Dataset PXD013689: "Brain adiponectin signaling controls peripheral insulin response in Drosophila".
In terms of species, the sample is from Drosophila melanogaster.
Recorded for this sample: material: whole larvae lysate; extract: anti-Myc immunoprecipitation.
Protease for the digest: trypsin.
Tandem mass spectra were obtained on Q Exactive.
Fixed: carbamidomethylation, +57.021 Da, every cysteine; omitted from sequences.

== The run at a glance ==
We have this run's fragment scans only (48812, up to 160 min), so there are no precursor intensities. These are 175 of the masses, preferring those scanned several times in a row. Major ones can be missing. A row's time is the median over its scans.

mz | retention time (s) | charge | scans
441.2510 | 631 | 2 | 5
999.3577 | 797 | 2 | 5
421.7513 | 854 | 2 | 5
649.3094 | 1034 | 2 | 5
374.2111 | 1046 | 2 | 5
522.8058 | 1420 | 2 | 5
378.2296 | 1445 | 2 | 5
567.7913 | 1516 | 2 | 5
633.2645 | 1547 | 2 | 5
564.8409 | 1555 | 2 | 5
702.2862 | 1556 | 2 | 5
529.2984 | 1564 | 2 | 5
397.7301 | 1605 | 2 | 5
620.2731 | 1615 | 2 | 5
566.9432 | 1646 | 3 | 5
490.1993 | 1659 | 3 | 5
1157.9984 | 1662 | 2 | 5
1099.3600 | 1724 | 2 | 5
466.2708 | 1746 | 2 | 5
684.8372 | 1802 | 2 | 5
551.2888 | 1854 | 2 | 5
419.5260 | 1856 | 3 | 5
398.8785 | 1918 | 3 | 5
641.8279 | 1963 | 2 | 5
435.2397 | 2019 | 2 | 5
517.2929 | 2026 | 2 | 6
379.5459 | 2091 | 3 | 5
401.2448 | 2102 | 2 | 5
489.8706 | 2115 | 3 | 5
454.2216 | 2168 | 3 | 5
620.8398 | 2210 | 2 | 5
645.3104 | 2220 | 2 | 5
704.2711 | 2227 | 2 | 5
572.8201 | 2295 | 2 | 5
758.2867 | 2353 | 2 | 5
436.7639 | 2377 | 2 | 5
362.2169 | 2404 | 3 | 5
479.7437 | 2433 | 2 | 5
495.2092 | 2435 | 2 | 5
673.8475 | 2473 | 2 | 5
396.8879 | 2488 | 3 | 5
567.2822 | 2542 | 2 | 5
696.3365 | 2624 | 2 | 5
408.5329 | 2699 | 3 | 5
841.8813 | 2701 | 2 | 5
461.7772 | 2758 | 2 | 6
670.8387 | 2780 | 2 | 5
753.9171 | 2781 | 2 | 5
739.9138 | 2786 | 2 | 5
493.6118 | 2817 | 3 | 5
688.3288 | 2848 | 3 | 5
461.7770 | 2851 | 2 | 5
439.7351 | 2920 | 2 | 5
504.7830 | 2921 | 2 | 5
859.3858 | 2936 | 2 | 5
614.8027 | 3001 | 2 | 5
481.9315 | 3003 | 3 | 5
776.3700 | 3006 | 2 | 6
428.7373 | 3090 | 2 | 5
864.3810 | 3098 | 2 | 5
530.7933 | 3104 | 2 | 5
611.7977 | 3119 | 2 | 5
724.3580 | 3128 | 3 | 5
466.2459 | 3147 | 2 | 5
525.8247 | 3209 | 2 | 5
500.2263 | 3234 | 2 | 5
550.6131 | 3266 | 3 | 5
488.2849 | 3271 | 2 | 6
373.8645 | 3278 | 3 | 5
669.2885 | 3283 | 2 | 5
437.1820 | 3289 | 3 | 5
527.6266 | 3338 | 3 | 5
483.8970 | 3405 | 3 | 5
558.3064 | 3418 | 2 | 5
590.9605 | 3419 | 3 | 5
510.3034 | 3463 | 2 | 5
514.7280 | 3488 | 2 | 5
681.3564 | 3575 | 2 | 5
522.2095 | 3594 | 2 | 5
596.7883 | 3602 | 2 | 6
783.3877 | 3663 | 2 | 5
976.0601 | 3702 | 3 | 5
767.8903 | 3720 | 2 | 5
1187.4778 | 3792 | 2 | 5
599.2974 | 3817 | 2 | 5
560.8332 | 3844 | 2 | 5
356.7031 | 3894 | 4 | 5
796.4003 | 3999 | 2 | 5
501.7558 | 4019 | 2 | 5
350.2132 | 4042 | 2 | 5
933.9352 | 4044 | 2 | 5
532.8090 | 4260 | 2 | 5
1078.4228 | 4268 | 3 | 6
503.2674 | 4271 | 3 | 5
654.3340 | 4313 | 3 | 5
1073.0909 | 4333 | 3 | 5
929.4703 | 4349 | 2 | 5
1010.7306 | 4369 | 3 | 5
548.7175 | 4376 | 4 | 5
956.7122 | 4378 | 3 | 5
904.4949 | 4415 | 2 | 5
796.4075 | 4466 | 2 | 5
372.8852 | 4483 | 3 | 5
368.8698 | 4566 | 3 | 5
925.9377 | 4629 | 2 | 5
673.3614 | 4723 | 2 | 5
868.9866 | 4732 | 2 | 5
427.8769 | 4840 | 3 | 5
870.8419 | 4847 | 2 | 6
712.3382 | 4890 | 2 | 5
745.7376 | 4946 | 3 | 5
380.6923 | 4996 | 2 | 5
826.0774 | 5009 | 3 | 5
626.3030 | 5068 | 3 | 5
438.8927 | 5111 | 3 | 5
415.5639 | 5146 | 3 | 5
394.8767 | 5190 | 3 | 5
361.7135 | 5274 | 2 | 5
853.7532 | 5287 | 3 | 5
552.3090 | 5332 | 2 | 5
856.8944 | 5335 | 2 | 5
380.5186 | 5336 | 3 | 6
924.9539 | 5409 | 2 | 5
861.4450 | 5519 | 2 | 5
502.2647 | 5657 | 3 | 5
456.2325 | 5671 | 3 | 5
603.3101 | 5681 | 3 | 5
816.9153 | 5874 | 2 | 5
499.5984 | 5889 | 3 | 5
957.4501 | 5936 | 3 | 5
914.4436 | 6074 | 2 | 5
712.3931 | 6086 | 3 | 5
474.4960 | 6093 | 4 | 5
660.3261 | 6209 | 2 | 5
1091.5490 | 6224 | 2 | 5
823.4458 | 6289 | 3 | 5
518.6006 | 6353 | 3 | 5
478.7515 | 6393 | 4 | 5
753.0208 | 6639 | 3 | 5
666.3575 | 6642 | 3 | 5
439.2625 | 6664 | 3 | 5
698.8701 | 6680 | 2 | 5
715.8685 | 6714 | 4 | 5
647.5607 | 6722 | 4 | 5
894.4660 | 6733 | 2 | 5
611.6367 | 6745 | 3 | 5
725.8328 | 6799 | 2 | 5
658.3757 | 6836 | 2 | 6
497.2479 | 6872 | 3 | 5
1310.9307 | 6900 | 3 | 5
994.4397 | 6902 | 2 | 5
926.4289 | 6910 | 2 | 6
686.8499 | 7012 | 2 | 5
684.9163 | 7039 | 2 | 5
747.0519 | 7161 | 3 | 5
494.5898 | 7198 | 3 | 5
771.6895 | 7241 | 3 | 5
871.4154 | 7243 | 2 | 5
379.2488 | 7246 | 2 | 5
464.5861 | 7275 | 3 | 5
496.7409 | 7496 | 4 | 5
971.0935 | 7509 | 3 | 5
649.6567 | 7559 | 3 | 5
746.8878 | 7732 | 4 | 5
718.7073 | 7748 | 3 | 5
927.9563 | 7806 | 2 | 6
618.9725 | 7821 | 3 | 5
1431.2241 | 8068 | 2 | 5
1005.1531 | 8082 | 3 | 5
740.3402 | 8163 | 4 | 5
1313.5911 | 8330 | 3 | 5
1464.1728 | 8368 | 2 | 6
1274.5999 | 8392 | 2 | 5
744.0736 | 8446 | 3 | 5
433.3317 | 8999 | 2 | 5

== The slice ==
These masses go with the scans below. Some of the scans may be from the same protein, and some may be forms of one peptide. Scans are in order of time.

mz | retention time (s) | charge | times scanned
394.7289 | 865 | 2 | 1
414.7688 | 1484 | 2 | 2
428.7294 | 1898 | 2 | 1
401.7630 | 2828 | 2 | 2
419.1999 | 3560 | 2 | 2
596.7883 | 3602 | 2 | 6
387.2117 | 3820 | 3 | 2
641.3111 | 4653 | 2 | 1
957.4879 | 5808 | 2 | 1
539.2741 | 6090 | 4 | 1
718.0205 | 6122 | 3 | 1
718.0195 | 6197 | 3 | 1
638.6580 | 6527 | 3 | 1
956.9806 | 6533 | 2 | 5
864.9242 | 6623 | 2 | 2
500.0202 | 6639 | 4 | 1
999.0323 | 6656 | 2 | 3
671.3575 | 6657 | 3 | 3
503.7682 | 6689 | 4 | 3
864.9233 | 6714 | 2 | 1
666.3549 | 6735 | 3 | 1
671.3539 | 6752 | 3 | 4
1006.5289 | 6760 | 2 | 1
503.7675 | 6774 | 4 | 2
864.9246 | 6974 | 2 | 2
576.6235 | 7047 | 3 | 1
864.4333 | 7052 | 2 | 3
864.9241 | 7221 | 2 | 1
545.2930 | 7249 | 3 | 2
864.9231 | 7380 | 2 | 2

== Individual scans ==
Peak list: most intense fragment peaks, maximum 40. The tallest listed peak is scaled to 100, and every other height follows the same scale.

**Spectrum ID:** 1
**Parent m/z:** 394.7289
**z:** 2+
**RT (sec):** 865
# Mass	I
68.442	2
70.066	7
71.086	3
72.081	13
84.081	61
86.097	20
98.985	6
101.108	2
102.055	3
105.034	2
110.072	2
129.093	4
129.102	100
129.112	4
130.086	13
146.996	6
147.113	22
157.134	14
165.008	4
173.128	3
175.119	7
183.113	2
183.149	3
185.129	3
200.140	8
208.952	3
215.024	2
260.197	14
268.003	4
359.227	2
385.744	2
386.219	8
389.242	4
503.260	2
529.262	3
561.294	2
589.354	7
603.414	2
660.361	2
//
Peak identities: {"y1 +K": 147.113, "y2 +L": 260.197, "y3 +E": 389.242, "y6 +AAE": 660.361, "b2 +KA": 200.140, "b5 +AEE": 529.262, "y1-H2O": 129.102, "y1-NH3": 130.086, "b2-NH3": 183.113, "a1": 101.108, "precursor-NH3^2+": 386.219, "imm(K-NH3)": 84.081, "imm(L/I)": 86.097, "imm(E)": 102.055}
Best match: KAAEELK - 0.85
Protein: Troponin I (wupA-RA, E4NKM1)

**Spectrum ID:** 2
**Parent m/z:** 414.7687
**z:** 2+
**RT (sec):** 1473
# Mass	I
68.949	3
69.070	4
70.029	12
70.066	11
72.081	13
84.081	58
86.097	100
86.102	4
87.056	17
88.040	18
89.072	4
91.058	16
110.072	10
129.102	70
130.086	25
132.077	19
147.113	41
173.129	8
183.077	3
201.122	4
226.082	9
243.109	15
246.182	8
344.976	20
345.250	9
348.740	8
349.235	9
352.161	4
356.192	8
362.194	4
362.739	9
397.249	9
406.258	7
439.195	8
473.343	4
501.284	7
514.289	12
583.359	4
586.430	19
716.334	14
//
Peak identities: {"y1 +K": 147.113, "y2 +V": 246.182, "y3 +V": 345.250, "y4 +K": 473.343, "y5 +L": 586.430, "b2 +NQ": 243.109, "b3 +L": 356.192, "b5 +KV": 583.359, "y1-H2O": 129.102, "y1-NH3": 130.086, "y6-NH3^2+": 349.235, "b2-NH3": 226.082, "a1": 87.056, "precursor-NH3^2+": 406.258, "imm(V)": 72.081, "imm(K-NH3)": 84.081, "imm(L/I)": 86.097}
Best match: NQLKVVK - 0.99
Protein: Troponin I (wupA-RA, E4NKM1)

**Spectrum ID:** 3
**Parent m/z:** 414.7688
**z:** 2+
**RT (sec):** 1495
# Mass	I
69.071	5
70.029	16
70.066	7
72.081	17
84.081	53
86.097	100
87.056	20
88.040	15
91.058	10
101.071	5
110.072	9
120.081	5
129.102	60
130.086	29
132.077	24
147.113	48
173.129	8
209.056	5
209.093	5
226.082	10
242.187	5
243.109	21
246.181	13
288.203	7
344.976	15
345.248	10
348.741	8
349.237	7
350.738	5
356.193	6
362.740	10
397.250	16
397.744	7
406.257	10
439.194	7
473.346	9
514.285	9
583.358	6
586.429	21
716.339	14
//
Same precursor as scan 2 and at about the same time. The peaks in common include scan 2's b2, b3, b5, y1, y2, y3, y4 and y5.
Peak identities: {"y1 +K": 147.113, "y2 +V": 246.181, "y3 +V": 345.248, "y4 +K": 473.346, "y5 +L": 586.429, "b2 +NQ": 243.109, "b3 +L": 356.193, "b5 +KV": 583.358, "y1-H2O": 129.102, "y1-NH3": 130.086, "y6-NH3^2+": 349.237, "b2-NH3": 226.082, "a1": 87.056, "precursor-NH3^2+": 406.257, "int. LK": 242.187, "imm(V)": 72.081, "imm(K-NH3)": 84.081, "imm(L/I)": 86.097, "imm(Q)": 101.071}
Best match: NQLKVVK - 0.99
Protein: Troponin I (wupA-RA, E4NKM1)

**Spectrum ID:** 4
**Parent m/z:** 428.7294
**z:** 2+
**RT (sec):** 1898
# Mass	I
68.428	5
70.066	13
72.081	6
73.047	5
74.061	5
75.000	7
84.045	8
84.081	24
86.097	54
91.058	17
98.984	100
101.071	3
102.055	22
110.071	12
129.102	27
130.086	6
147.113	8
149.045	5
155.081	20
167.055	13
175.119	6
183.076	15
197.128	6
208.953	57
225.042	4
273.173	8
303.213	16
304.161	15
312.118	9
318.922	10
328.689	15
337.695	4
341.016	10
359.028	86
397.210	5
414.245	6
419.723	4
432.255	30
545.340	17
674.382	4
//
Peak identities: {"y1 +K": 147.113, "y2 +R": 303.213, "y3 +E": 432.255, "y4 +I": 545.340, "y4^2+": 273.173, "y5 +E": 674.382, "y5^2+": 337.695, "b2 +[Gln->pyro-Glu]-QA": 183.076, "b3 +E": 312.118, "y1-H2O": 129.102, "y1-NH3": 130.086, "y3-H2O": 414.245, "y5-H2O^2+": 328.689, "a1": 84.045, "a2": 155.081, "precursor-H2O^2+": 419.723, "imm(K-NH3)": 84.081, "imm(L/I)": 86.097, "imm(Q)": 101.071, "imm(E)": 102.055}
Best match: [Gln->pyro-Glu]-QAEIERK - 0.99
Protein: Troponin I (wupA-RA, E4NKM1)

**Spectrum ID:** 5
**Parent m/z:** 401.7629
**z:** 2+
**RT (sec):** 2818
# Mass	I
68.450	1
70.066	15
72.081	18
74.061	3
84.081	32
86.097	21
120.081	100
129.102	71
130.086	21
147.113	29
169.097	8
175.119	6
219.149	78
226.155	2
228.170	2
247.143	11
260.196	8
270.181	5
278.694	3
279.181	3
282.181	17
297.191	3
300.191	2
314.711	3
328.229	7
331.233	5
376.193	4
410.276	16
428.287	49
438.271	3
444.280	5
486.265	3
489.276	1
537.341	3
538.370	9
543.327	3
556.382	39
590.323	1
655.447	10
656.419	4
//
Peak identities: {"y1 +K": 147.113, "y2 +L": 260.196, "y3 +A": 331.233, "y4 +P": 428.287, "y5 +K": 556.382, "y5^2+": 278.694, "y6 +V": 655.447, "y6^2+": 328.229, "b2 +FV": 247.143, "b5 +KPA": 543.327, "b6 +L": 656.419, "y1-H2O": 129.102, "y1-NH3": 130.086, "y4-H2O": 410.276, "y5-NH3^2+": 270.181, "a2": 219.149, "int. PA": 169.097, "int. KP": 226.155, "int. VK": 228.170, "int. PAL": 282.181, "int. KPA": 297.191, "imm(P)": 70.066, "imm(V)": 72.081, "imm(K-NH3)": 84.081, "imm(L/I)": 86.097, "imm(F)": 120.081}
Best match: FVKPALK - 0.99
Protein: Troponin I (wupA-RA, E4NKM1)

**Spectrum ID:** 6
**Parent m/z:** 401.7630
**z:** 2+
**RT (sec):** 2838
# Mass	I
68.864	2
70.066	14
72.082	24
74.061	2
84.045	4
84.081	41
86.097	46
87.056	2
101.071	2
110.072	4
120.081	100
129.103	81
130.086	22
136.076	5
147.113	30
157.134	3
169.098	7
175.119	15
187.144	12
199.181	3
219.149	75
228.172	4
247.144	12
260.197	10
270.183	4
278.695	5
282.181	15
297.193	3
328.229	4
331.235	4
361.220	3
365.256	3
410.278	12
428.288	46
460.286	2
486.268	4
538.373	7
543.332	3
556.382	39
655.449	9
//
The same precursor as scan 5 and at about the same time. The peaks in common include scan 5's y1, y2, y3, y4, y5, y5^2+, y6 and y6^2+.
Peak identities: {"y1 +K": 147.113, "y2 +L": 260.197, "y3 +A": 331.235, "y4 +P": 428.288, "y5 +K": 556.382, "y5^2+": 278.695, "y6 +V": 655.449, "y6^2+": 328.229, "b2 +FV": 247.144, "b5 +KPA": 543.332, "y1-H2O": 129.103, "y1-NH3": 130.086, "y4-H2O": 410.278, "y5-NH3^2+": 270.183, "a2": 219.149, "int. PA": 169.098, "int. VK": 228.172, "int. PAL": 282.181, "int. KPA": 297.193, "imm(P)": 70.066, "imm(V)": 72.082, "imm(K-NH3)": 84.081, "imm(L/I)": 86.097, "imm(F)": 120.081}
Best match: FVKPALK - 0.99
Protein: Troponin I (wupA-RA, E4NKM1)

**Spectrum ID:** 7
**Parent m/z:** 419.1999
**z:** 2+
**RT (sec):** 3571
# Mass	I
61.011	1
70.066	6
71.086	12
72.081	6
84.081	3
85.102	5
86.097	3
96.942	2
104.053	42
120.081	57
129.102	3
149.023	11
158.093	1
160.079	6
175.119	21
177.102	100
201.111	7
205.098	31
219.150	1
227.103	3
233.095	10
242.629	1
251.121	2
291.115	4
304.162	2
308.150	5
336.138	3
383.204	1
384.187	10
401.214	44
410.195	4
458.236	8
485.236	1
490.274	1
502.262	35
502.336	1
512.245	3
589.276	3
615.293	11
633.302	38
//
Peak identities: {"y1 +R": 175.119, "y2 +E": 304.162, "y3 +P": 401.214, "y4 +T": 502.262, "y5 +M": 633.302, "b2 +GF": 205.098, "b3 +M": 336.138, "y1-NH3": 158.093, "y3-H2O": 383.204, "y3-NH3": 384.187, "y4-NH3": 485.236, "y4-H2O^2+": 242.629, "y5-H2O": 615.293, "y5-H2O^2+": 308.150, "a2": 177.102, "precursor-H2O^2+": 410.195, "int. PE": 227.103, "int. MT": 233.095, "imm(P)": 70.066, "imm(M)": 104.053, "imm(F)": 120.081}
Best match: GFMTPER - 0.99
Protein: Troponin I (wupA-RA, E4NKM1)

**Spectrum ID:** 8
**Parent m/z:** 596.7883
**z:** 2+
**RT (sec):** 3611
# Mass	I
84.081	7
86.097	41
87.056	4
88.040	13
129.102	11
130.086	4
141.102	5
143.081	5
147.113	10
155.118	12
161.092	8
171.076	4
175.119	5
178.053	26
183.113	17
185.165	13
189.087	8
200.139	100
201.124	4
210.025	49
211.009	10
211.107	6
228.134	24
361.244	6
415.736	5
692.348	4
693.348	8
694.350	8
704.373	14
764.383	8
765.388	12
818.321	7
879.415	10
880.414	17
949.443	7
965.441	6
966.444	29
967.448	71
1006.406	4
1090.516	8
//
Peak identities: {"y1 +K": 147.113, "y3 +TL": 361.244, "y6 +SED": 692.348, "y9 +SDA": 965.441, "b2 +NL": 228.134, "y1-H2O": 129.102, "y1-NH3": 130.086, "b2-NH3": 211.107, "a1": 87.056, "a2": 200.139, "imm(K-NH3)": 84.081, "imm(L/I)": 86.097, "imm(D)": 88.040}
Best match: NLSDASEDTLK - 0.90
Protein: Troponin I (wupA-RA, E4NKM1)

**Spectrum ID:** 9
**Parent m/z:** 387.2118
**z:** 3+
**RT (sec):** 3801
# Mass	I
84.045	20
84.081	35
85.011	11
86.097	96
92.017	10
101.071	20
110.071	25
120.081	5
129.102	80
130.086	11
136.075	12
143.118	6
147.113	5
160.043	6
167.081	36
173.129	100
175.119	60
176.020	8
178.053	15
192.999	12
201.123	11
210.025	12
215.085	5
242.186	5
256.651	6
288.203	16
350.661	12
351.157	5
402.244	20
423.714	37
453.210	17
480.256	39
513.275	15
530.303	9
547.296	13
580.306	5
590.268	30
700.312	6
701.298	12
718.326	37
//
Peak identities: {"y1 +R": 175.119, "y3 +YD": 453.210, "y4 +H": 590.268, "y5 +Q": 718.326, "y6^2+ +K": 423.714, "y7^2+ +I": 480.256, "b2 +SL": 201.123, "y5-H2O": 700.312, "y5-NH3": 701.298, "y5-H2O^2+": 350.661, "y5-NH3^2+": 351.157, "a2": 173.129, "int. IK": 242.186, "imm(Q-NH3)": 84.045, "imm(K-NH3)": 84.081, "imm(L/I)": 86.097, "imm(Q)": 101.071, "imm(H)": 110.071, "imm(Y)": 136.075}
Best match: SLIKQHYDR - 0.99
Protein: Troponin I (wupA-RA, E4NKM1)

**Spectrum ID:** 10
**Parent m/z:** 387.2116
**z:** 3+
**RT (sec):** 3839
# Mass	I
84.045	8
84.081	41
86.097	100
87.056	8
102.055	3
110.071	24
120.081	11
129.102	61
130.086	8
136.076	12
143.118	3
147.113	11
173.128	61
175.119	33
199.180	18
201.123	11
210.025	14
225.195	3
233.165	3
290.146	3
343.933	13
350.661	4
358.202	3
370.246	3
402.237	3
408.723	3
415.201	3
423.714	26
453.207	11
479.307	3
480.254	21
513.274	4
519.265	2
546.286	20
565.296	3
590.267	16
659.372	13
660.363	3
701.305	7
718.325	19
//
The same precursor as scan 9. Recurring here: scan 9's b2, y1, y3, y4, y5, y6^2+ and y7^2+.
Peak identities: {"y1 +R": 175.119, "y2 +D": 290.146, "y3 +Y": 453.207, "y4 +H": 590.267, "y5 +Q": 718.325, "y6^2+ +K": 423.714, "y7^2+ +I": 480.254, "y8^3+ +L": 358.202, "b2 +SL": 201.123, "y5-NH3": 701.305, "y5-H2O^2+": 350.661, "y6-NH3^2+": 415.201, "a2": 173.128, "int. IKQ": 370.246, "imm(Q-NH3)": 84.045, "imm(K-NH3)": 84.081, "imm(L/I)": 86.097, "imm(H)": 110.071, "imm(Y)": 136.076}
Best match: SLIKQHYDR - 0.99
Protein: Troponin I (wupA-RA, E4NKM1)

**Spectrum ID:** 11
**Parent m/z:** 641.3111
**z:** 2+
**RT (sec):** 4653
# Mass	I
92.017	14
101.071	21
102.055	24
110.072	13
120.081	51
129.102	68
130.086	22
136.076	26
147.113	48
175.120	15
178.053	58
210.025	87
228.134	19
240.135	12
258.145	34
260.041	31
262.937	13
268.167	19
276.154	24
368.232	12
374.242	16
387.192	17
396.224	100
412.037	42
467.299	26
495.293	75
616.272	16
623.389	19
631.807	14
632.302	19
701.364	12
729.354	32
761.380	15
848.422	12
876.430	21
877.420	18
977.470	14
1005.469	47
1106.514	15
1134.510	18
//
Peak identities: {"y1 +K": 147.113, "y2 +E": 276.154, "b2 +KE": 258.145, "b7": 877.420, "y1-H2O": 129.102, "y1-NH3": 130.086, "y3-H2O": 387.192, "b2-H2O": 240.135, "precursor-H2O^2+": 632.302, "imm(E)": 102.055, "imm(F)": 120.081}
Best match: KEFTLEEEEK - 0.90
Protein: Troponin I (wupA-RA, E4NKM1)

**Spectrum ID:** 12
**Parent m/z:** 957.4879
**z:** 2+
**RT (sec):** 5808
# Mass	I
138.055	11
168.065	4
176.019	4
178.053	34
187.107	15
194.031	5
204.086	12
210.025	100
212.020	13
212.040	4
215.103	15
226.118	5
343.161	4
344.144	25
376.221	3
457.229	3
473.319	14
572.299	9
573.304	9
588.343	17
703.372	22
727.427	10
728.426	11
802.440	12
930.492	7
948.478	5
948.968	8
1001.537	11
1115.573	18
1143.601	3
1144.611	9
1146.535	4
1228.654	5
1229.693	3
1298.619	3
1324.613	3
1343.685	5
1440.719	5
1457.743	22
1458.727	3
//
Peak identities: {"y4": 473.319, "y5 +D": 588.343, "y6 +N[Deamidated]": 703.372, "y7 +V": 802.440, "y8 +Q": 930.492, "y9 +A": 1001.537, "y10 +N": 1115.573, "y11 +L": 1228.654, "y12 +D": 1343.685, "y13 +N": 1457.743, "b2 +DV": 215.103, "b3 +E": 344.144, "b4 +I": 457.229, "y13-NH3": 1440.719, "a2": 187.107, "precursor-H2O^2+": 948.478, "precursor-NH3^2+": 948.968, "int. IND": 343.161}
Best match: DVEINDLNAQVN[Deamidated]DLRGK - 0.90
Protein: Troponin I (wupA-RA, E4NKM1)

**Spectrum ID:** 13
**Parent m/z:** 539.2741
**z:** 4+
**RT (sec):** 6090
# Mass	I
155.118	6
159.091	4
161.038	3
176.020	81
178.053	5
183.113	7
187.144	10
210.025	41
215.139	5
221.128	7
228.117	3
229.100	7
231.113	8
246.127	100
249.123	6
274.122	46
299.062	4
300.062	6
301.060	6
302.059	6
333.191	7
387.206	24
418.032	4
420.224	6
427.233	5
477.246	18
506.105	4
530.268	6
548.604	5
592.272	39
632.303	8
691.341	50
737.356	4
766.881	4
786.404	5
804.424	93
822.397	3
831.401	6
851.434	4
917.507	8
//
Peak identities: {"y3 +WSK": 420.224, "y5 +PD": 632.303, "y12^2+": 766.881, "y13^2+ +E": 831.401, "y13-H2O^2+": 822.397, "a2": 249.123, "imm(W)": 159.091}
Best match: EFTLEEEEKEKKPDWSK as its M+2 isotope - 0.50
Protein: Troponin I (wupA-RA, E4NKM1), if the peptide is right

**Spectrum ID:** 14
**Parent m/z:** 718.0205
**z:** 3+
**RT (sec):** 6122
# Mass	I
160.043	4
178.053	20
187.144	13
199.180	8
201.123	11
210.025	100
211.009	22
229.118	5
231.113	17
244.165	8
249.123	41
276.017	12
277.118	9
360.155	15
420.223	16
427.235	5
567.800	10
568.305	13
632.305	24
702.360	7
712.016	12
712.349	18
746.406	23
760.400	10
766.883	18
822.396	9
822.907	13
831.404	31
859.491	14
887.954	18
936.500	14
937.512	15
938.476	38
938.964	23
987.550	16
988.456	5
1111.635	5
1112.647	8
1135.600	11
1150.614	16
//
Peak identities: {"y3 +WSK": 420.223, "y5 +PD": 632.305, "y6 +K": 760.400, "y11^2+": 702.360, "y12^2+ +E": 766.883, "y13^2+ +E": 831.404, "y14^2+ +L": 887.954, "y15^2+ +T": 938.476, "b2 +EF": 277.118, "y13-H2O^2+": 822.396, "b3-H2O": 360.155, "a2": 249.123, "precursor-H2O^3+": 712.016, "precursor-NH3^3+": 712.349}
Best match: EFTLEEEEKEKKPDWSK - 0.99
Protein: Troponin I (wupA-RA, E4NKM1)

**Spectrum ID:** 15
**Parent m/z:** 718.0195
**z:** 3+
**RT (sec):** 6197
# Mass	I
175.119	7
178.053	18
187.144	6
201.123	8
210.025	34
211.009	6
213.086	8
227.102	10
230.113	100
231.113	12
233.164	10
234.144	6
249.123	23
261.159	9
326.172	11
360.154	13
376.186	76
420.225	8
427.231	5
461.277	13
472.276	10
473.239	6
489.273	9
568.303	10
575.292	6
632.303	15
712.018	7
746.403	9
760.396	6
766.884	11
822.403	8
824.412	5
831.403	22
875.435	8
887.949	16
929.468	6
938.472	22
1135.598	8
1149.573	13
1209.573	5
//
Same precursor as scan 14. Recurring here: that scan's y3, y5, y6, y12^2+, y13^2+, y14^2+ and y15^2+.
Peak identities: {"y2 +SK": 234.144, "y3 +W": 420.225, "y5 +PD": 632.303, "y6 +K": 760.396, "y12^2+": 766.884, "y13^2+ +E": 831.403, "y14^2+ +L": 887.949, "y15^2+ +T": 938.472, "y13-H2O^2+": 822.403, "y15-H2O^2+": 929.468, "b3-H2O": 360.154, "b4-H2O": 473.239, "a2": 249.123, "precursor-H2O^3+": 712.018}
Best match: EFTLEEEEKEKKPDWSK - 0.99
Protein: Troponin I (wupA-RA, E4NKM1)

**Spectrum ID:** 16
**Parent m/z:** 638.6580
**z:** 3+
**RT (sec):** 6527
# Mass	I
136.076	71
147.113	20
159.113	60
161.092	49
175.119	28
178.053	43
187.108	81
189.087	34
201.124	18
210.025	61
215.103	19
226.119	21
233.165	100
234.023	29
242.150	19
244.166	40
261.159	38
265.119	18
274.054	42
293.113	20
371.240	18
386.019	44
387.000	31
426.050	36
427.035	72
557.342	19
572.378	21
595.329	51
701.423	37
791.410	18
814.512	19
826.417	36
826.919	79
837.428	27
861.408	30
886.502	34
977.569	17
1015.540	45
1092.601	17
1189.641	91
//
Peak identities: -
Best match: unassigned

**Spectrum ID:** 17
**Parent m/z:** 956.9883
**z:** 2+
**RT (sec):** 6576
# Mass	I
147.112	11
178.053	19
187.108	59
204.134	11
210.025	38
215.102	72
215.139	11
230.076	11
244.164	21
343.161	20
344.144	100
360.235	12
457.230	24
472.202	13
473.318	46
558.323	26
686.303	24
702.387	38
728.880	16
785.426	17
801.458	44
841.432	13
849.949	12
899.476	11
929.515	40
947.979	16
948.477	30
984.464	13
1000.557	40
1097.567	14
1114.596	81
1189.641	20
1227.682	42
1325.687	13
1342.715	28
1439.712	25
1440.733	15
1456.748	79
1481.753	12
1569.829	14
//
Compared with scan 12, this peptide measures about 1.00 Da lighter. Recurring here: scan 12's b2, b3, b4 and y4. Shifted by that mass: scan 12's y6 to 702.387, y7 to 801.458, y9 to 1000.557, y10 to 1114.596, y11 to 1227.682.
Peak identities: {"y1 +K": 147.112, "y2 +G": 204.134, "y3 +R": 360.235, "y4 +L": 473.318, "y6 +ND": 702.387, "y7 +V": 801.458, "y8 +Q": 929.515, "y9 +A": 1000.557, "y10 +N": 1114.596, "y11 +L": 1227.682, "y12 +D": 1342.715, "y13 +N": 1456.748, "y13^2+": 728.880, "y14 +I": 1569.829, "y14^2+": 785.426, "y15^2+ +E": 849.949, "y16^2+ +V": 899.476, "b2 +DV": 215.102, "b3 +E": 344.144, "b4 +I": 457.230, "b6 +ND": 686.303, "b9 +LNA": 984.464, "y10-NH3": 1097.567, "y12-NH3": 1325.687, "y13-NH3": 1439.712, "y15-NH3^2+": 841.432, "a2": 187.108, "precursor-H2O^2+": 947.979, "precursor-NH3^2+": 948.477, "int. ND": 230.076, "int. IND": 343.161, "int. EIND": 472.202}
Best match: DVEINDLNAQVNDLRGK - 0.99
Protein: Troponin I (wupA-RA, E4NKM1)

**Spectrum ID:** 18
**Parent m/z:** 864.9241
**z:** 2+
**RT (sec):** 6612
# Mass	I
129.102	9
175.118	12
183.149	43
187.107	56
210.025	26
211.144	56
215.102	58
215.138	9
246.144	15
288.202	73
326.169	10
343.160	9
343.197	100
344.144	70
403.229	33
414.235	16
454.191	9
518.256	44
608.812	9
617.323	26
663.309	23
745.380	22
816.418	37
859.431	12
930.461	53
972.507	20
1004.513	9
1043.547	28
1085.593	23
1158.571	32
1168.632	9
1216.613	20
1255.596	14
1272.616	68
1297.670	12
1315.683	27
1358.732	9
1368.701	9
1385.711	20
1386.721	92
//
Compared with scan 12, this peptide measures about 185.13 Da lighter. Shared peaks include that scan's b2 and b3. Shifted by that mass: scan 12's y6 to 518.256 (y4 here), y7 to 617.323 (y5 here), y8 to 745.380 (y6 here), y9 to 816.418 (y7 here), y10 to 930.461 (y8 here).
Peak identities: {"y1 +R": 175.118, "y2 +L": 288.202, "y3 +D": 403.229, "y4 +N[Deamidated]": 518.256, "y5 +V": 617.323, "y6 +Q": 745.380, "y7 +A": 816.418, "y8 +N": 930.461, "y9 +L": 1043.547, "y10 +D": 1158.571, "y11 +N": 1272.616, "y12 +I": 1385.711, "b2 +DV": 215.102, "b3 +E": 344.144, "y11-NH3": 1255.596, "a2": 187.107, "int. IND": 343.160}
Best match: DVEINDLNAQVN[Deamidated]DLR - 0.99
Protein: Troponin I (wupA-RA, E4NKM1)

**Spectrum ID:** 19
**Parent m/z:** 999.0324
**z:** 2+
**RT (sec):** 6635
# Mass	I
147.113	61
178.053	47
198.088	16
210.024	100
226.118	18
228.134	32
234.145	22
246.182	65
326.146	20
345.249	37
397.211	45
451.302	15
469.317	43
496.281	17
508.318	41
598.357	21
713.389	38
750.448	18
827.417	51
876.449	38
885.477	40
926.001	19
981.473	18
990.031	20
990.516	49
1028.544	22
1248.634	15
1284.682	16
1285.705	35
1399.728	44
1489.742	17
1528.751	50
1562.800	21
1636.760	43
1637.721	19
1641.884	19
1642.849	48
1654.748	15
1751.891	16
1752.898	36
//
Peak identities: {"y1 +K": 147.113, "y2 +V": 246.182, "y3 +V": 345.249, "y4 +Y": 508.318, "y6 +LE": 750.448, "y8 +YD": 1028.544, "y10 +QK": 1284.682, "y11 +D": 1399.728, "y12 +E": 1528.751, "y14^2+ +KL": 885.477, "b2 +IN": 228.134, "b4 +KL": 469.317, "b5 +E": 598.357, "b6 +D": 713.389, "b12": 1489.742, "b14 +YV": 1751.891, "b14^2+": 876.449, "y14-NH3": 1752.898, "b4-H2O": 451.302, "precursor-H2O^2+": 990.031, "precursor-NH3^2+": 990.516}
Best match: INKLEDQKYDLEYVVK - 0.99
Protein: Troponin I (wupA-RA, E4NKM1)

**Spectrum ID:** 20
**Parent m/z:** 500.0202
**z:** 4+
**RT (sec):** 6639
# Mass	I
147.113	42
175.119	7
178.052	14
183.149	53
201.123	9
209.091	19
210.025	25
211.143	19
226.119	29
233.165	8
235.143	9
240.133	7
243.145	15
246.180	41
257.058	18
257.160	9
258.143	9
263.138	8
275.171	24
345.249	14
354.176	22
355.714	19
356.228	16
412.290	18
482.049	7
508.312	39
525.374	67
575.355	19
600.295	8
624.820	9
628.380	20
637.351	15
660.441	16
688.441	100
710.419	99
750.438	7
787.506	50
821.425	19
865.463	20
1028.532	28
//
The same neutral mass as scan 19, at another charge and at about the same time. The peaks in common include that scan's y1, y2, y3, y4, y6 and y8.
Peak identities: {"y1 +K": 147.113, "y2 +V": 246.180, "y3 +V": 345.249, "y4 +Y": 508.312, "y5 +E": 637.351, "y6 +L": 750.438, "y7 +D": 865.463, "y8 +Y": 1028.532, "y13^2+": 821.425, "b3 +INK": 356.228}
Best match: INKLEDQKYDLEYVVK - 0.99
Protein: Troponin I (wupA-RA, E4NKM1)
Another precursor seems to contribute: KAVIIYVPIPQQK, 3+, precursor 499.65. Ions: y2 275.171, b4 412.290, b5 525.374, b6 688.441, y6 710.419, b7 787.506

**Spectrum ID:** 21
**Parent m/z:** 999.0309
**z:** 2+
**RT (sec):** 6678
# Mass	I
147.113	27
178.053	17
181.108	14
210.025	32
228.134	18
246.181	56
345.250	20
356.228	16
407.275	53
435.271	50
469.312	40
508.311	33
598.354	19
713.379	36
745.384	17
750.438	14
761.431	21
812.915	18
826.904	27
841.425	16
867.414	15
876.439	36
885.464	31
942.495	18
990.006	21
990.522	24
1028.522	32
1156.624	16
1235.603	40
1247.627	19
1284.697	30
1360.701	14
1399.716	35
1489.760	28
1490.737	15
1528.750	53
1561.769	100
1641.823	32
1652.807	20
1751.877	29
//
Same precursor as scan 19. Recurring here: that scan's y3, y4, y6, y8, y10, y11, y12 and y14^2+.
Peak identities: {"y1 +K": 147.113, "y2 +V": 246.181, "y3 +V": 345.250, "y4 +Y": 508.311, "y6 +LE": 750.438, "y8 +YD": 1028.522, "y9 +K": 1156.624, "y10 +Q": 1284.697, "y11 +D": 1399.716, "y12 +E": 1528.750, "y13 +L": 1641.823, "y14^2+ +K": 885.464, "y15^2+ +N": 942.495, "b2 +IN": 228.134, "b3 +K": 356.228, "b4 +L": 469.312, "b5 +E": 598.354, "b6 +D": 713.379, "b7 +Q": 841.425, "b10 +KYD": 1247.627, "b11 +L": 1360.701, "b12 +E": 1489.760, "b12^2+": 745.384, "b13 +Y": 1652.807, "b13^2+": 826.904, "b14 +V": 1751.877, "b14^2+": 876.439, "y13-NH3^2+": 812.915, "precursor-NH3^2+": 990.522}
Best match: INKLEDQKYDLEYVVK - 0.99
Protein: Troponin I (wupA-RA, E4NKM1)
Another precursor seems to contribute: LLAHPTQPSLACAENFVK, 2+, precursor 998.52. Ions: b4 435.271, b7 761.431, y11 1235.603, y14 1561.769

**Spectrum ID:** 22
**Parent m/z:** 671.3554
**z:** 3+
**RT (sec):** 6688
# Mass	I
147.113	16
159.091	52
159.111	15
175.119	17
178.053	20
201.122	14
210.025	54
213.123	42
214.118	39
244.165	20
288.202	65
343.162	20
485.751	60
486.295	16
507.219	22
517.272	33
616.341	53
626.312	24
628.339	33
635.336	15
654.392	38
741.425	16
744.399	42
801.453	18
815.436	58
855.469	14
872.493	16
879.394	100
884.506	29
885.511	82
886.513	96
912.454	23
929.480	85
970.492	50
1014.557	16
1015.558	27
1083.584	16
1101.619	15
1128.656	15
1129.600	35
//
Peak identities: {"y1 +R": 175.119, "y2 +L": 288.202, "y4 +ND": 517.272, "y5 +V": 616.341, "y6 +Q": 744.399, "y7 +A": 815.436, "y8 +N": 929.480, "b5": 628.339, "b6 +I": 741.425, "b7 +N": 855.469, "b8 +D": 970.492, "b8^2+": 485.751, "b9 +L": 1083.584, "y8-NH3": 912.454, "int. VN": 214.118, "int. IND": 343.162}
Best match: RKDVEINDLNAQVNDLR - 0.99
Protein: Troponin I (wupA-RA, E4NKM1)

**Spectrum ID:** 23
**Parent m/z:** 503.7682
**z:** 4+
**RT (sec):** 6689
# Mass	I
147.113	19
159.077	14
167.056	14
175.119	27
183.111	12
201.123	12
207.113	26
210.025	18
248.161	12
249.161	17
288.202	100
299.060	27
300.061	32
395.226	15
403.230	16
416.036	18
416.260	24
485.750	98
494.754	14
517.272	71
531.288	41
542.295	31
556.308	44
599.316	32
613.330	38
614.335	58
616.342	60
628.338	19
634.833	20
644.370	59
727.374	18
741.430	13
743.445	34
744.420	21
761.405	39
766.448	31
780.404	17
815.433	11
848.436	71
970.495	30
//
Same neutral mass as scan 22, at another charge and at about the same time. Recurring here: that scan's b6, b8, b8^2+, y1, y2, y4, y5 and y7.
Peak identities: {"y1 +R": 175.119, "y2 +L": 288.202, "y3 +D": 403.230, "y4 +N": 517.272, "y5 +V": 616.342, "y7 +AQ": 815.433, "b5": 628.338, "b6 +I": 741.430, "b8 +ND": 970.495, "b8^2+": 485.750, "b9^2+ +L": 542.295, "b10^2+ +N": 599.316, "b11^2+ +A": 634.833, "y6-NH3": 727.374}
Best match: RKDVEINDLNAQVNDLR - 0.99
Protein: Troponin I (wupA-RA, E4NKM1)
Another precursor seems to contribute: AGKIDAPLVLDQLR, 3+, precursor 503.63. Ions: y3 416.260, y4 531.288, b6 556.308, y5 644.370, y6 743.445, b8 766.448

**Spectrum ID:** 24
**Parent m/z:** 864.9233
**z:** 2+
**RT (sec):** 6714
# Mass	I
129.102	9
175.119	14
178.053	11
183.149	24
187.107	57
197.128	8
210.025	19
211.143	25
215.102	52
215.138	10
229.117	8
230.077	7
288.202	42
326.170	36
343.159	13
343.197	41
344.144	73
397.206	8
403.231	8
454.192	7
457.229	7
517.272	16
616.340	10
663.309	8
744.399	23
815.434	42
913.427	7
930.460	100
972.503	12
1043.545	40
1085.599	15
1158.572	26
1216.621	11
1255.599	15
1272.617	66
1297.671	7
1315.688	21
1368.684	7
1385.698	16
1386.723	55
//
Same precursor as scan 18, but 2 min later. A modification may sit on another residue here, which would move the fragments between the two sites. Recurring here: that scan's y1, y2, y3, y8, y9, y10, y11 and y12.
Peak identities: {"y1 +R": 175.119, "y2 +L": 288.202, "y3 +D": 403.231, "y4 +N": 517.272, "y5 +V": 616.340, "y6 +Q": 744.399, "y7 +A": 815.434, "y8 +N[Deamidated]": 930.460, "y9 +L": 1043.545, "y10 +D": 1158.572, "y11 +N": 1272.617, "y12 +I": 1385.698, "b2 +DV": 215.102, "b3 +E": 344.144, "b4 +I": 457.229, "y8-NH3": 913.427, "y11-NH3": 1255.599, "y12-NH3": 1368.684, "a2": 187.107, "int. VE": 229.117, "int. ND": 230.077, "int. IND": 343.159}
Best match: DVEINDLN[Deamidated]AQVNDLR - 0.99
Protein: Troponin I (wupA-RA, E4NKM1)

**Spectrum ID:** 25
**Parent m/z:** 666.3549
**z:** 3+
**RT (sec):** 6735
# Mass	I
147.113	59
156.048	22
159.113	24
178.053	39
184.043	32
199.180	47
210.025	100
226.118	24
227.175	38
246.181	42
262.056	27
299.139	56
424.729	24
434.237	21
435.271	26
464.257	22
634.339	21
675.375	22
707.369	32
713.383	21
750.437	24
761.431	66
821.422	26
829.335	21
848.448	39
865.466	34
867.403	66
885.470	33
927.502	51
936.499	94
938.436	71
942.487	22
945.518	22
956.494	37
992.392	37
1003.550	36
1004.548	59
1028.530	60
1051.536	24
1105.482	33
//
The same neutral mass as scan 21, in a different charge state. The peaks in common include scan 21's b6, y1, y2, y6, y8, y14^2+ and y15^2+.
Peak identities: {"y1 +K": 147.113, "y2 +V": 246.181, "y6": 750.437, "y7 +D": 865.466, "y8 +Y": 1028.530, "y13^2+": 821.422, "y14^2+ +K": 885.470, "y15^2+ +N": 942.487, "b6": 713.383, "y7-NH3": 848.448}
Best match: INKLEDQKYDLEYVVK - 0.98
Protein: Troponin I (wupA-RA, E4NKM1)
Another precursor seems to contribute: LLAHPTQPSLACAENFVK, 3+, precursor 666.02. Ions: b2 227.175, b4 435.271, y6 707.369, b7 761.431, y7 867.403, y8 938.436, b9 945.518

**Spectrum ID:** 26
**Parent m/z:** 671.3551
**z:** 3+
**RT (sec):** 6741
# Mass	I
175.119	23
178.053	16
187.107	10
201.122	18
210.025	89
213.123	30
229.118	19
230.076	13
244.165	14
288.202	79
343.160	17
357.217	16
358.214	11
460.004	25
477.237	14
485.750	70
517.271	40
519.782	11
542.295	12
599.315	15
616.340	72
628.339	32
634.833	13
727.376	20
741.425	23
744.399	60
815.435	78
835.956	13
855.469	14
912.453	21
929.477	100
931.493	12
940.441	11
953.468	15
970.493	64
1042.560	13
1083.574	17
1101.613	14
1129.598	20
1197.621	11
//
Same neutral mass as scan 23, at another charge. Shared peaks include that scan's b9^2+, b10^2+, b11^2+, y1, y2, y4, y5 and y7.
Peak identities: {"y1 +R": 175.119, "y2 +L": 288.202, "y4 +ND": 517.271, "y5 +V": 616.340, "y6 +Q": 744.399, "y7 +A": 815.435, "y8 +N": 929.477, "y9 +L": 1042.560, "b5": 628.339, "b6 +I": 741.425, "b7 +N": 855.469, "b8 +D": 970.493, "b8^2+": 485.750, "b9 +L": 1083.574, "b9^2+": 542.295, "b10 +N": 1197.621, "b10^2+": 599.315, "b11^2+ +A": 634.833, "y6-NH3": 727.376, "y8-NH3": 912.453, "b8-NH3": 953.468, "b8-NH3^2+": 477.237, "int. VE-CO": 201.122, "int. VE": 229.118, "int. ND": 230.076, "int. IND": 343.160}
Best match: RKDVEINDLNAQVNDLR - 0.99
Protein: Troponin I (wupA-RA, E4NKM1)

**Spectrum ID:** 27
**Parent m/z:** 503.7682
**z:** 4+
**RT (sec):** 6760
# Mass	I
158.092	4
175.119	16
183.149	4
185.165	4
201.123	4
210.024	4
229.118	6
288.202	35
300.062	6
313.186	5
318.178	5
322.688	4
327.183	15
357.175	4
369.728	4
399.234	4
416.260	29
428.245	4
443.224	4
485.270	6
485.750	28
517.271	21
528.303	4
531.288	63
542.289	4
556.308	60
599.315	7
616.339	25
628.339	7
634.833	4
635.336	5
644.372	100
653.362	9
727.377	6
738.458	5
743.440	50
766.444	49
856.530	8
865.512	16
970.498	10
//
The same precursor as scan 23. Recurring here: scan 23's b8^2+, b9^2+, b10^2+, b11^2+, y1, y2, y4 and y5.
Peak identities: {"y1 +R": 175.119, "y2 +L": 288.202, "y4 +ND": 517.271, "y5 +V": 616.339, "b5": 628.339, "b8 +IND": 970.498, "b8^2+": 485.750, "b9^2+ +L": 542.289, "b10^2+ +N": 599.315, "b11^2+ +A": 634.833, "y1-NH3": 158.092, "y6-NH3": 727.377, "int. EIN": 357.175, "b11^2+ isotope": 635.336}
Best match: RKDVEINDLNAQVNDLR - 0.99
Protein: Troponin I (wupA-RA, E4NKM1)

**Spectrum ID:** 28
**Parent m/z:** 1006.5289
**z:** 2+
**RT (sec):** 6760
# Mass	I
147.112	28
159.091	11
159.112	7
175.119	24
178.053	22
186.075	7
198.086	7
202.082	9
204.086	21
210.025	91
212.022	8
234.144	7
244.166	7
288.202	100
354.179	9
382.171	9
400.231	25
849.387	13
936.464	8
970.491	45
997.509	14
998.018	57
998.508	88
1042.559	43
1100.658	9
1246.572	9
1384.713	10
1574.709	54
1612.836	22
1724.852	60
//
The same neutral mass as scan 26, in a different charge state and at about the same time. The peaks in common include scan 26's b8, y1, y2 and y9.
Peak identities: {"y1 +R": 175.119, "y2 +L": 288.202, "y9": 1042.559, "y12 +IND": 1384.713, "y14 +VE": 1612.836, "b3 +RKD": 400.231, "b8": 970.491, "b15": 1724.852, "precursor-NH3^2+": 998.018}
Best match: RKDVEINDLNAQVNDLR - 0.90
Protein: Troponin I (wupA-RA, E4NKM1)

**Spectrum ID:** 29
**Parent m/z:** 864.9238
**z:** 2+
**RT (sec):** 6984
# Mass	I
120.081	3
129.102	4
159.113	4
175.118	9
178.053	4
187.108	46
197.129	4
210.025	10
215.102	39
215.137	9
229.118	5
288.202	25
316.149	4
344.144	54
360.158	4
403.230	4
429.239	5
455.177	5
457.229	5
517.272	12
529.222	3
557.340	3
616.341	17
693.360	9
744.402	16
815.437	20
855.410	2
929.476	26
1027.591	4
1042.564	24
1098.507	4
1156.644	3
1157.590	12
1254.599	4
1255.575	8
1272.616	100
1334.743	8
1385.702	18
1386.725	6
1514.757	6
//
The same precursor as scan 18, but 6 min later. A modification may sit on another residue here, which would move the fragments between the two sites. Shared peaks include scan 18's b2, b3, y1, y2, y3, y11 and y12.
Peak identities: {"y1 +R": 175.118, "y2 +L": 288.202, "y3 +D": 403.230, "y4 +N": 517.272, "y5 +V": 616.341, "y6 +Q": 744.402, "y7 +A": 815.437, "y8 +N": 929.476, "y9 +L": 1042.564, "y10 +D": 1157.590, "y11 +N[Deamidated]": 1272.616, "y12 +I": 1385.702, "y12^2+": 693.360, "b2 +DV": 215.102, "b3 +E": 344.144, "b4 +I": 457.229, "y11-H2O": 1254.599, "a2": 187.108, "a3": 316.149, "int. VE": 229.118}
Best match: DVEIN[Deamidated]DLNAQVNDLR - 0.99
Protein: Troponin I (wupA-RA, E4NKM1)

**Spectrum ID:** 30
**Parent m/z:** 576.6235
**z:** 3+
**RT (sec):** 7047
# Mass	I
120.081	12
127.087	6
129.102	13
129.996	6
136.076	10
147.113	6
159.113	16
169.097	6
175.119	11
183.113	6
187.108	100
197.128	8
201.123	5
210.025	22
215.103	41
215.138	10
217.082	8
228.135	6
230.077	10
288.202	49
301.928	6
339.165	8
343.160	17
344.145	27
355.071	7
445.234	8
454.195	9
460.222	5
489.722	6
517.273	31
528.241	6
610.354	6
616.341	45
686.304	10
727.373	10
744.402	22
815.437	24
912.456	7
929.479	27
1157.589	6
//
Relative to scan 24, this peptide measures about 0.98 Da lighter. The peaks in common include that scan's b2, b3, y1, y2, y4, y5, y6 and y7. Shifted by that mass: that scan's y8 to 929.479, y10 to 1157.589.
Peak identities: {"y1 +R": 175.119, "y2 +L": 288.202, "y4 +ND": 517.273, "y5 +V": 616.341, "y6 +Q": 744.402, "y7 +A": 815.437, "y8 +N": 929.479, "y10 +DL": 1157.589, "b2 +DV": 215.103, "b3 +E": 344.145, "b6 +IND": 686.304, "y6-NH3": 727.373, "y8-NH3": 912.456, "a2": 187.108, "int. IN": 228.135, "int. ND": 230.077, "int. IND": 343.160}
Best match: DVEINDLNAQVNDLR - 0.99
Protein: Troponin I (wupA-RA, E4NKM1)

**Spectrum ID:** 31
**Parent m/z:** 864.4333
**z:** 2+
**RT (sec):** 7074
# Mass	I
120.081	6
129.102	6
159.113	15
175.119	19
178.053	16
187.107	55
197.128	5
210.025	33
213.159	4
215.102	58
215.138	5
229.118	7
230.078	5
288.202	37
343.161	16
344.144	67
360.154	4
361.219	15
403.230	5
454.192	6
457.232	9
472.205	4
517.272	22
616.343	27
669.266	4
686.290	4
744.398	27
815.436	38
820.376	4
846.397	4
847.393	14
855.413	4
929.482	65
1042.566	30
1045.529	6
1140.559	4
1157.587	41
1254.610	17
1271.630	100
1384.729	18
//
The same neutral mass as scan 30, in a different charge state and at about the same time. Shared peaks include that scan's y1, y2, y4, y5, y6, y7, y8 and y10.
Peak identities: {"y1 +R": 175.119, "y2 +L": 288.202, "y3 +D": 403.230, "y4 +N": 517.272, "y5 +V": 616.343, "y6 +Q": 744.398, "y7 +A": 815.436, "y8 +N": 929.482, "y9 +L": 1042.566, "y10 +D": 1157.587, "y11 +N": 1271.630, "y12 +I": 1384.729, "b2 +DV": 215.102, "b3 +E": 344.144, "b4 +I": 457.232, "b6 +ND": 686.290, "y10-NH3": 1140.559, "y11-NH3": 1254.610, "b6-NH3": 669.266, "a2": 187.107, "int. VE": 229.118, "int. ND": 230.078, "int. IND": 343.161, "int. EIND": 472.205}
Best match: DVEINDLNAQVNDLR - 0.99
Protein: Troponin I (wupA-RA, E4NKM1)

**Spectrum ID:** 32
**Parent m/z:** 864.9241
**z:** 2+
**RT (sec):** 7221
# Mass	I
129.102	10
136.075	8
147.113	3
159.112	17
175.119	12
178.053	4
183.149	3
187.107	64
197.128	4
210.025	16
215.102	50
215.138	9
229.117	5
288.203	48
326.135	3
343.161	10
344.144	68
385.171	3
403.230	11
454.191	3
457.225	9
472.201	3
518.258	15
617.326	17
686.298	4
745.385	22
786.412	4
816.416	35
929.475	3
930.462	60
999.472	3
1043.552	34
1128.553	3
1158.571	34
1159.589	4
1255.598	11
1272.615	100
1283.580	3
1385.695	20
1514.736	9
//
The same precursor as scan 18, but 10 min later. Recurring here: scan 18's y5, y6, y7, y8, y9, y10, y11 and y12.
Peak identities: {"y1 +R": 175.119, "y2 +L": 288.203, "y3 +D": 403.230, "y4 +N[Deamidated]": 518.258, "y5 +V": 617.326, "y6 +Q": 745.385, "y7 +A": 816.416, "y8 +N": 930.462, "y9 +L": 1043.552, "y10 +D": 1158.571, "y11 +N": 1272.615, "y12 +I": 1385.695, "y13 +E": 1514.736, "b2 +DV": 215.102, "b3 +E": 344.144, "b4 +I": 457.225, "b6 +ND": 686.298, "y11-NH3": 1255.598, "b3-H2O": 326.135, "a2": 187.107, "int. VE": 229.117, "int. IND": 343.161, "int. EIND": 472.201}
Best match: DVEINDLNAQVN[Deamidated]DLR - 0.99
Protein: Troponin I (wupA-RA, E4NKM1)

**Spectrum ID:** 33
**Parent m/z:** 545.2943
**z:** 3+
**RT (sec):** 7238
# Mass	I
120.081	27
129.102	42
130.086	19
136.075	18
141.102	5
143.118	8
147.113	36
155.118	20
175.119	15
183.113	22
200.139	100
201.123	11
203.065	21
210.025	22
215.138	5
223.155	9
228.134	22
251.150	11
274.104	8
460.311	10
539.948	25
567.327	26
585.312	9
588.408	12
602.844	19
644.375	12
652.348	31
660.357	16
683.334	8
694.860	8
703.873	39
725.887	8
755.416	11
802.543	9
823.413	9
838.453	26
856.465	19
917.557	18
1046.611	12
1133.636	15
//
Against scan 8, the neutral mass is about 441.30 Da heavier. Shared peaks include that scan's b2 and y1. Shifted by that mass: scan 8's y3 to 802.543 (y7 here), y6 to 1133.636 (y10 here).
Peak identities: {"y1 +K": 147.113, "y4 +SLI": 460.311, "y5 +K": 588.408, "y7 +TL": 802.543, "y8 +D": 917.557, "y9 +E": 1046.611, "y10 +S": 1133.636, "y10^2+": 567.327, "y11^2+ +A": 602.844, "y12^2+ +D": 660.357, "y13^2+ +S": 703.873, "b2 +NL": 228.134, "y1-H2O": 129.102, "y1-NH3": 130.086, "y13-H2O^2+": 694.860, "a2": 200.139, "int. LS-H2O": 183.113, "int. LS": 201.123, "int. SD": 203.065, "int. TL": 215.138, "int. SDA": 274.104}
Best match: NLSDASEDTLKSLIK - 0.99
Protein: Troponin I (wupA-RA, E4NKM1)

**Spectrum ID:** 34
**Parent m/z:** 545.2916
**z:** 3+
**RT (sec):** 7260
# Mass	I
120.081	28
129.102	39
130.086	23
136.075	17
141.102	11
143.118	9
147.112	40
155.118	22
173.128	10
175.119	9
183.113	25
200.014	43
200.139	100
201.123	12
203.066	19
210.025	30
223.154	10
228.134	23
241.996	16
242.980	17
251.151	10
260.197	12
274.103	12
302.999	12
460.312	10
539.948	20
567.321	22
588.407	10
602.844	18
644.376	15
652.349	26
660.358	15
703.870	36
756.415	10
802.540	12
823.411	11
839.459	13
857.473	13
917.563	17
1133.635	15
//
The same precursor as scan 33 and at about the same time. The peaks in common include scan 33's y5, y7, y8, y10, y10^2+, y11^2+, y12^2+ and y13^2+.
Peak identities: {"y1 +K": 147.112, "y2 +I": 260.197, "y4 +SL": 460.312, "y5 +K": 588.407, "y7 +TL": 802.540, "y8 +D": 917.563, "y10 +SE": 1133.635, "y10^2+": 567.321, "y11^2+ +A": 602.844, "y12^2+ +D": 660.358, "y13^2+ +S": 703.870, "b2 +NL": 228.134, "y1-H2O": 129.102, "y1-NH3": 130.086, "a2": 200.139, "int. LS-CO": 173.128, "int. LS-H2O": 183.113, "int. LS": 201.123, "int. SD": 203.066, "int. SDA": 274.103}
Best match: NLSDASEDTLKSLIK - 0.99
Protein: Troponin I (wupA-RA, E4NKM1)

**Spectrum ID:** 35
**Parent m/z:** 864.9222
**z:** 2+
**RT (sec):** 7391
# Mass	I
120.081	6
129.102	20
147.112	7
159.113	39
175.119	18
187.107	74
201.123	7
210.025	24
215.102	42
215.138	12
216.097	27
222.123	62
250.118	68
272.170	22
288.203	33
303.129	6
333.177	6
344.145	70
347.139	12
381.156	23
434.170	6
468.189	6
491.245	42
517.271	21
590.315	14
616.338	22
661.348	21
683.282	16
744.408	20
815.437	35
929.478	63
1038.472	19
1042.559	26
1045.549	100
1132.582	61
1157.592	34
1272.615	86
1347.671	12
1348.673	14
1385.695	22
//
The same precursor as scan 24, but 11 min later. A modification may sit on another residue here, which would move the fragments between the two sites. Recurring here: scan 24's y1, y2, y4, y5, y6, y7, y11 and y12.
Peak identities: {"y1 +R": 175.119, "y2 +L": 288.203, "y4 +ND": 517.271, "y5 +V": 616.338, "y6 +Q": 744.408, "y7 +A": 815.437, "y8 +N": 929.478, "y9 +L": 1042.559, "y10 +D": 1157.592, "y11 +N[Deamidated]": 1272.615, "y12 +I": 1385.695, "b2 +DV": 215.102, "b3 +E": 344.145, "a2": 187.107}
Best match: DVEIN[Deamidated]DLNAQVNDLR - 0.99
Protein: Troponin I (wupA-RA, E4NKM1)

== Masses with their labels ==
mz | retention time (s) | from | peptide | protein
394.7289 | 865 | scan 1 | KAAEELK | wupA-RA
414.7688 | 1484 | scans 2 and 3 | NQLKVVK | wupA-RA
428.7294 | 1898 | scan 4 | [Gln->pyro-Glu]-QAEIERK | wupA-RA
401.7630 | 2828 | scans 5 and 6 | FVKPALK | wupA-RA
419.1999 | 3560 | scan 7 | GFMTPER | wupA-RA
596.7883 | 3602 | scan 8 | NLSDASEDTLK | wupA-RA
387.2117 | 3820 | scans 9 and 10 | SLIKQHYDR | wupA-RA
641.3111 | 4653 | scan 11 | KEFTLEEEEK | wupA-RA
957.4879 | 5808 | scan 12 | DVEINDLNAQVN[Deamidated]DLRGK | wupA-RA
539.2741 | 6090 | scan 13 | EFTLEEEEKEKKPDWSK as its M+2 isotope (uncertain) | wupA-RA, if the peptide is right
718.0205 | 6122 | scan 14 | EFTLEEEEKEKKPDWSK | wupA-RA
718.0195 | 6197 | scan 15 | EFTLEEEEKEKKPDWSK | wupA-RA
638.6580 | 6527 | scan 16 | not assigned | -
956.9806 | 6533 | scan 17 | DVEINDLNAQVNDLRGK | wupA-RA
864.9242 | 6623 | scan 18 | DVEINDLNAQVN[Deamidated]DLR | wupA-RA
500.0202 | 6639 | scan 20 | INKLEDQKYDLEYVVK | wupA-RA
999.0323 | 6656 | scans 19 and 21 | INKLEDQKYDLEYVVK | wupA-RA
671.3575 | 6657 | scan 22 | RKDVEINDLNAQVNDLR | wupA-RA
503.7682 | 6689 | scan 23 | RKDVEINDLNAQVNDLR | wupA-RA
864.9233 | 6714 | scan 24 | DVEINDLN[Deamidated]AQVNDLR | wupA-RA
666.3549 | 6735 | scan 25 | INKLEDQKYDLEYVVK | wupA-RA
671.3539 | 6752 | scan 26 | RKDVEINDLNAQVNDLR | wupA-RA
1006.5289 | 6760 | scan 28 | RKDVEINDLNAQVNDLR | wupA-RA
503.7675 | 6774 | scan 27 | RKDVEINDLNAQVNDLR | wupA-RA
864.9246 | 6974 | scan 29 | DVEIN[Deamidated]DLNAQVNDLR | wupA-RA
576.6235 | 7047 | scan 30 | DVEINDLNAQVNDLR | wupA-RA
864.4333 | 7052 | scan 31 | DVEINDLNAQVNDLR | wupA-RA
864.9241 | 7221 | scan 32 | DVEINDLNAQVN[Deamidated]DLR | wupA-RA
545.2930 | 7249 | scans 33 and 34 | NLSDASEDTLKSLIK | wupA-RA
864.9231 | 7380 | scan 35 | DVEIN[Deamidated]DLNAQVNDLR | wupA-RA

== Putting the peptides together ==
- Scans 1, 2, 3, 4, 5, 6, 7, 8, 9, 10, 11, 12, 14, 15, 17, 18, 19, 20, 21, 22, 23, 24, 25, 26, 27, 28, 29, 30, 31, 32, 33, 34 and 35: 14 peptides of Troponin I (wupA-RA, E4NKM1). These scans cover residues 11-17, 37-43, 54-60, 83-144, 167-173 and 175-192 of its 208 residues. Scan 13 may belong here too.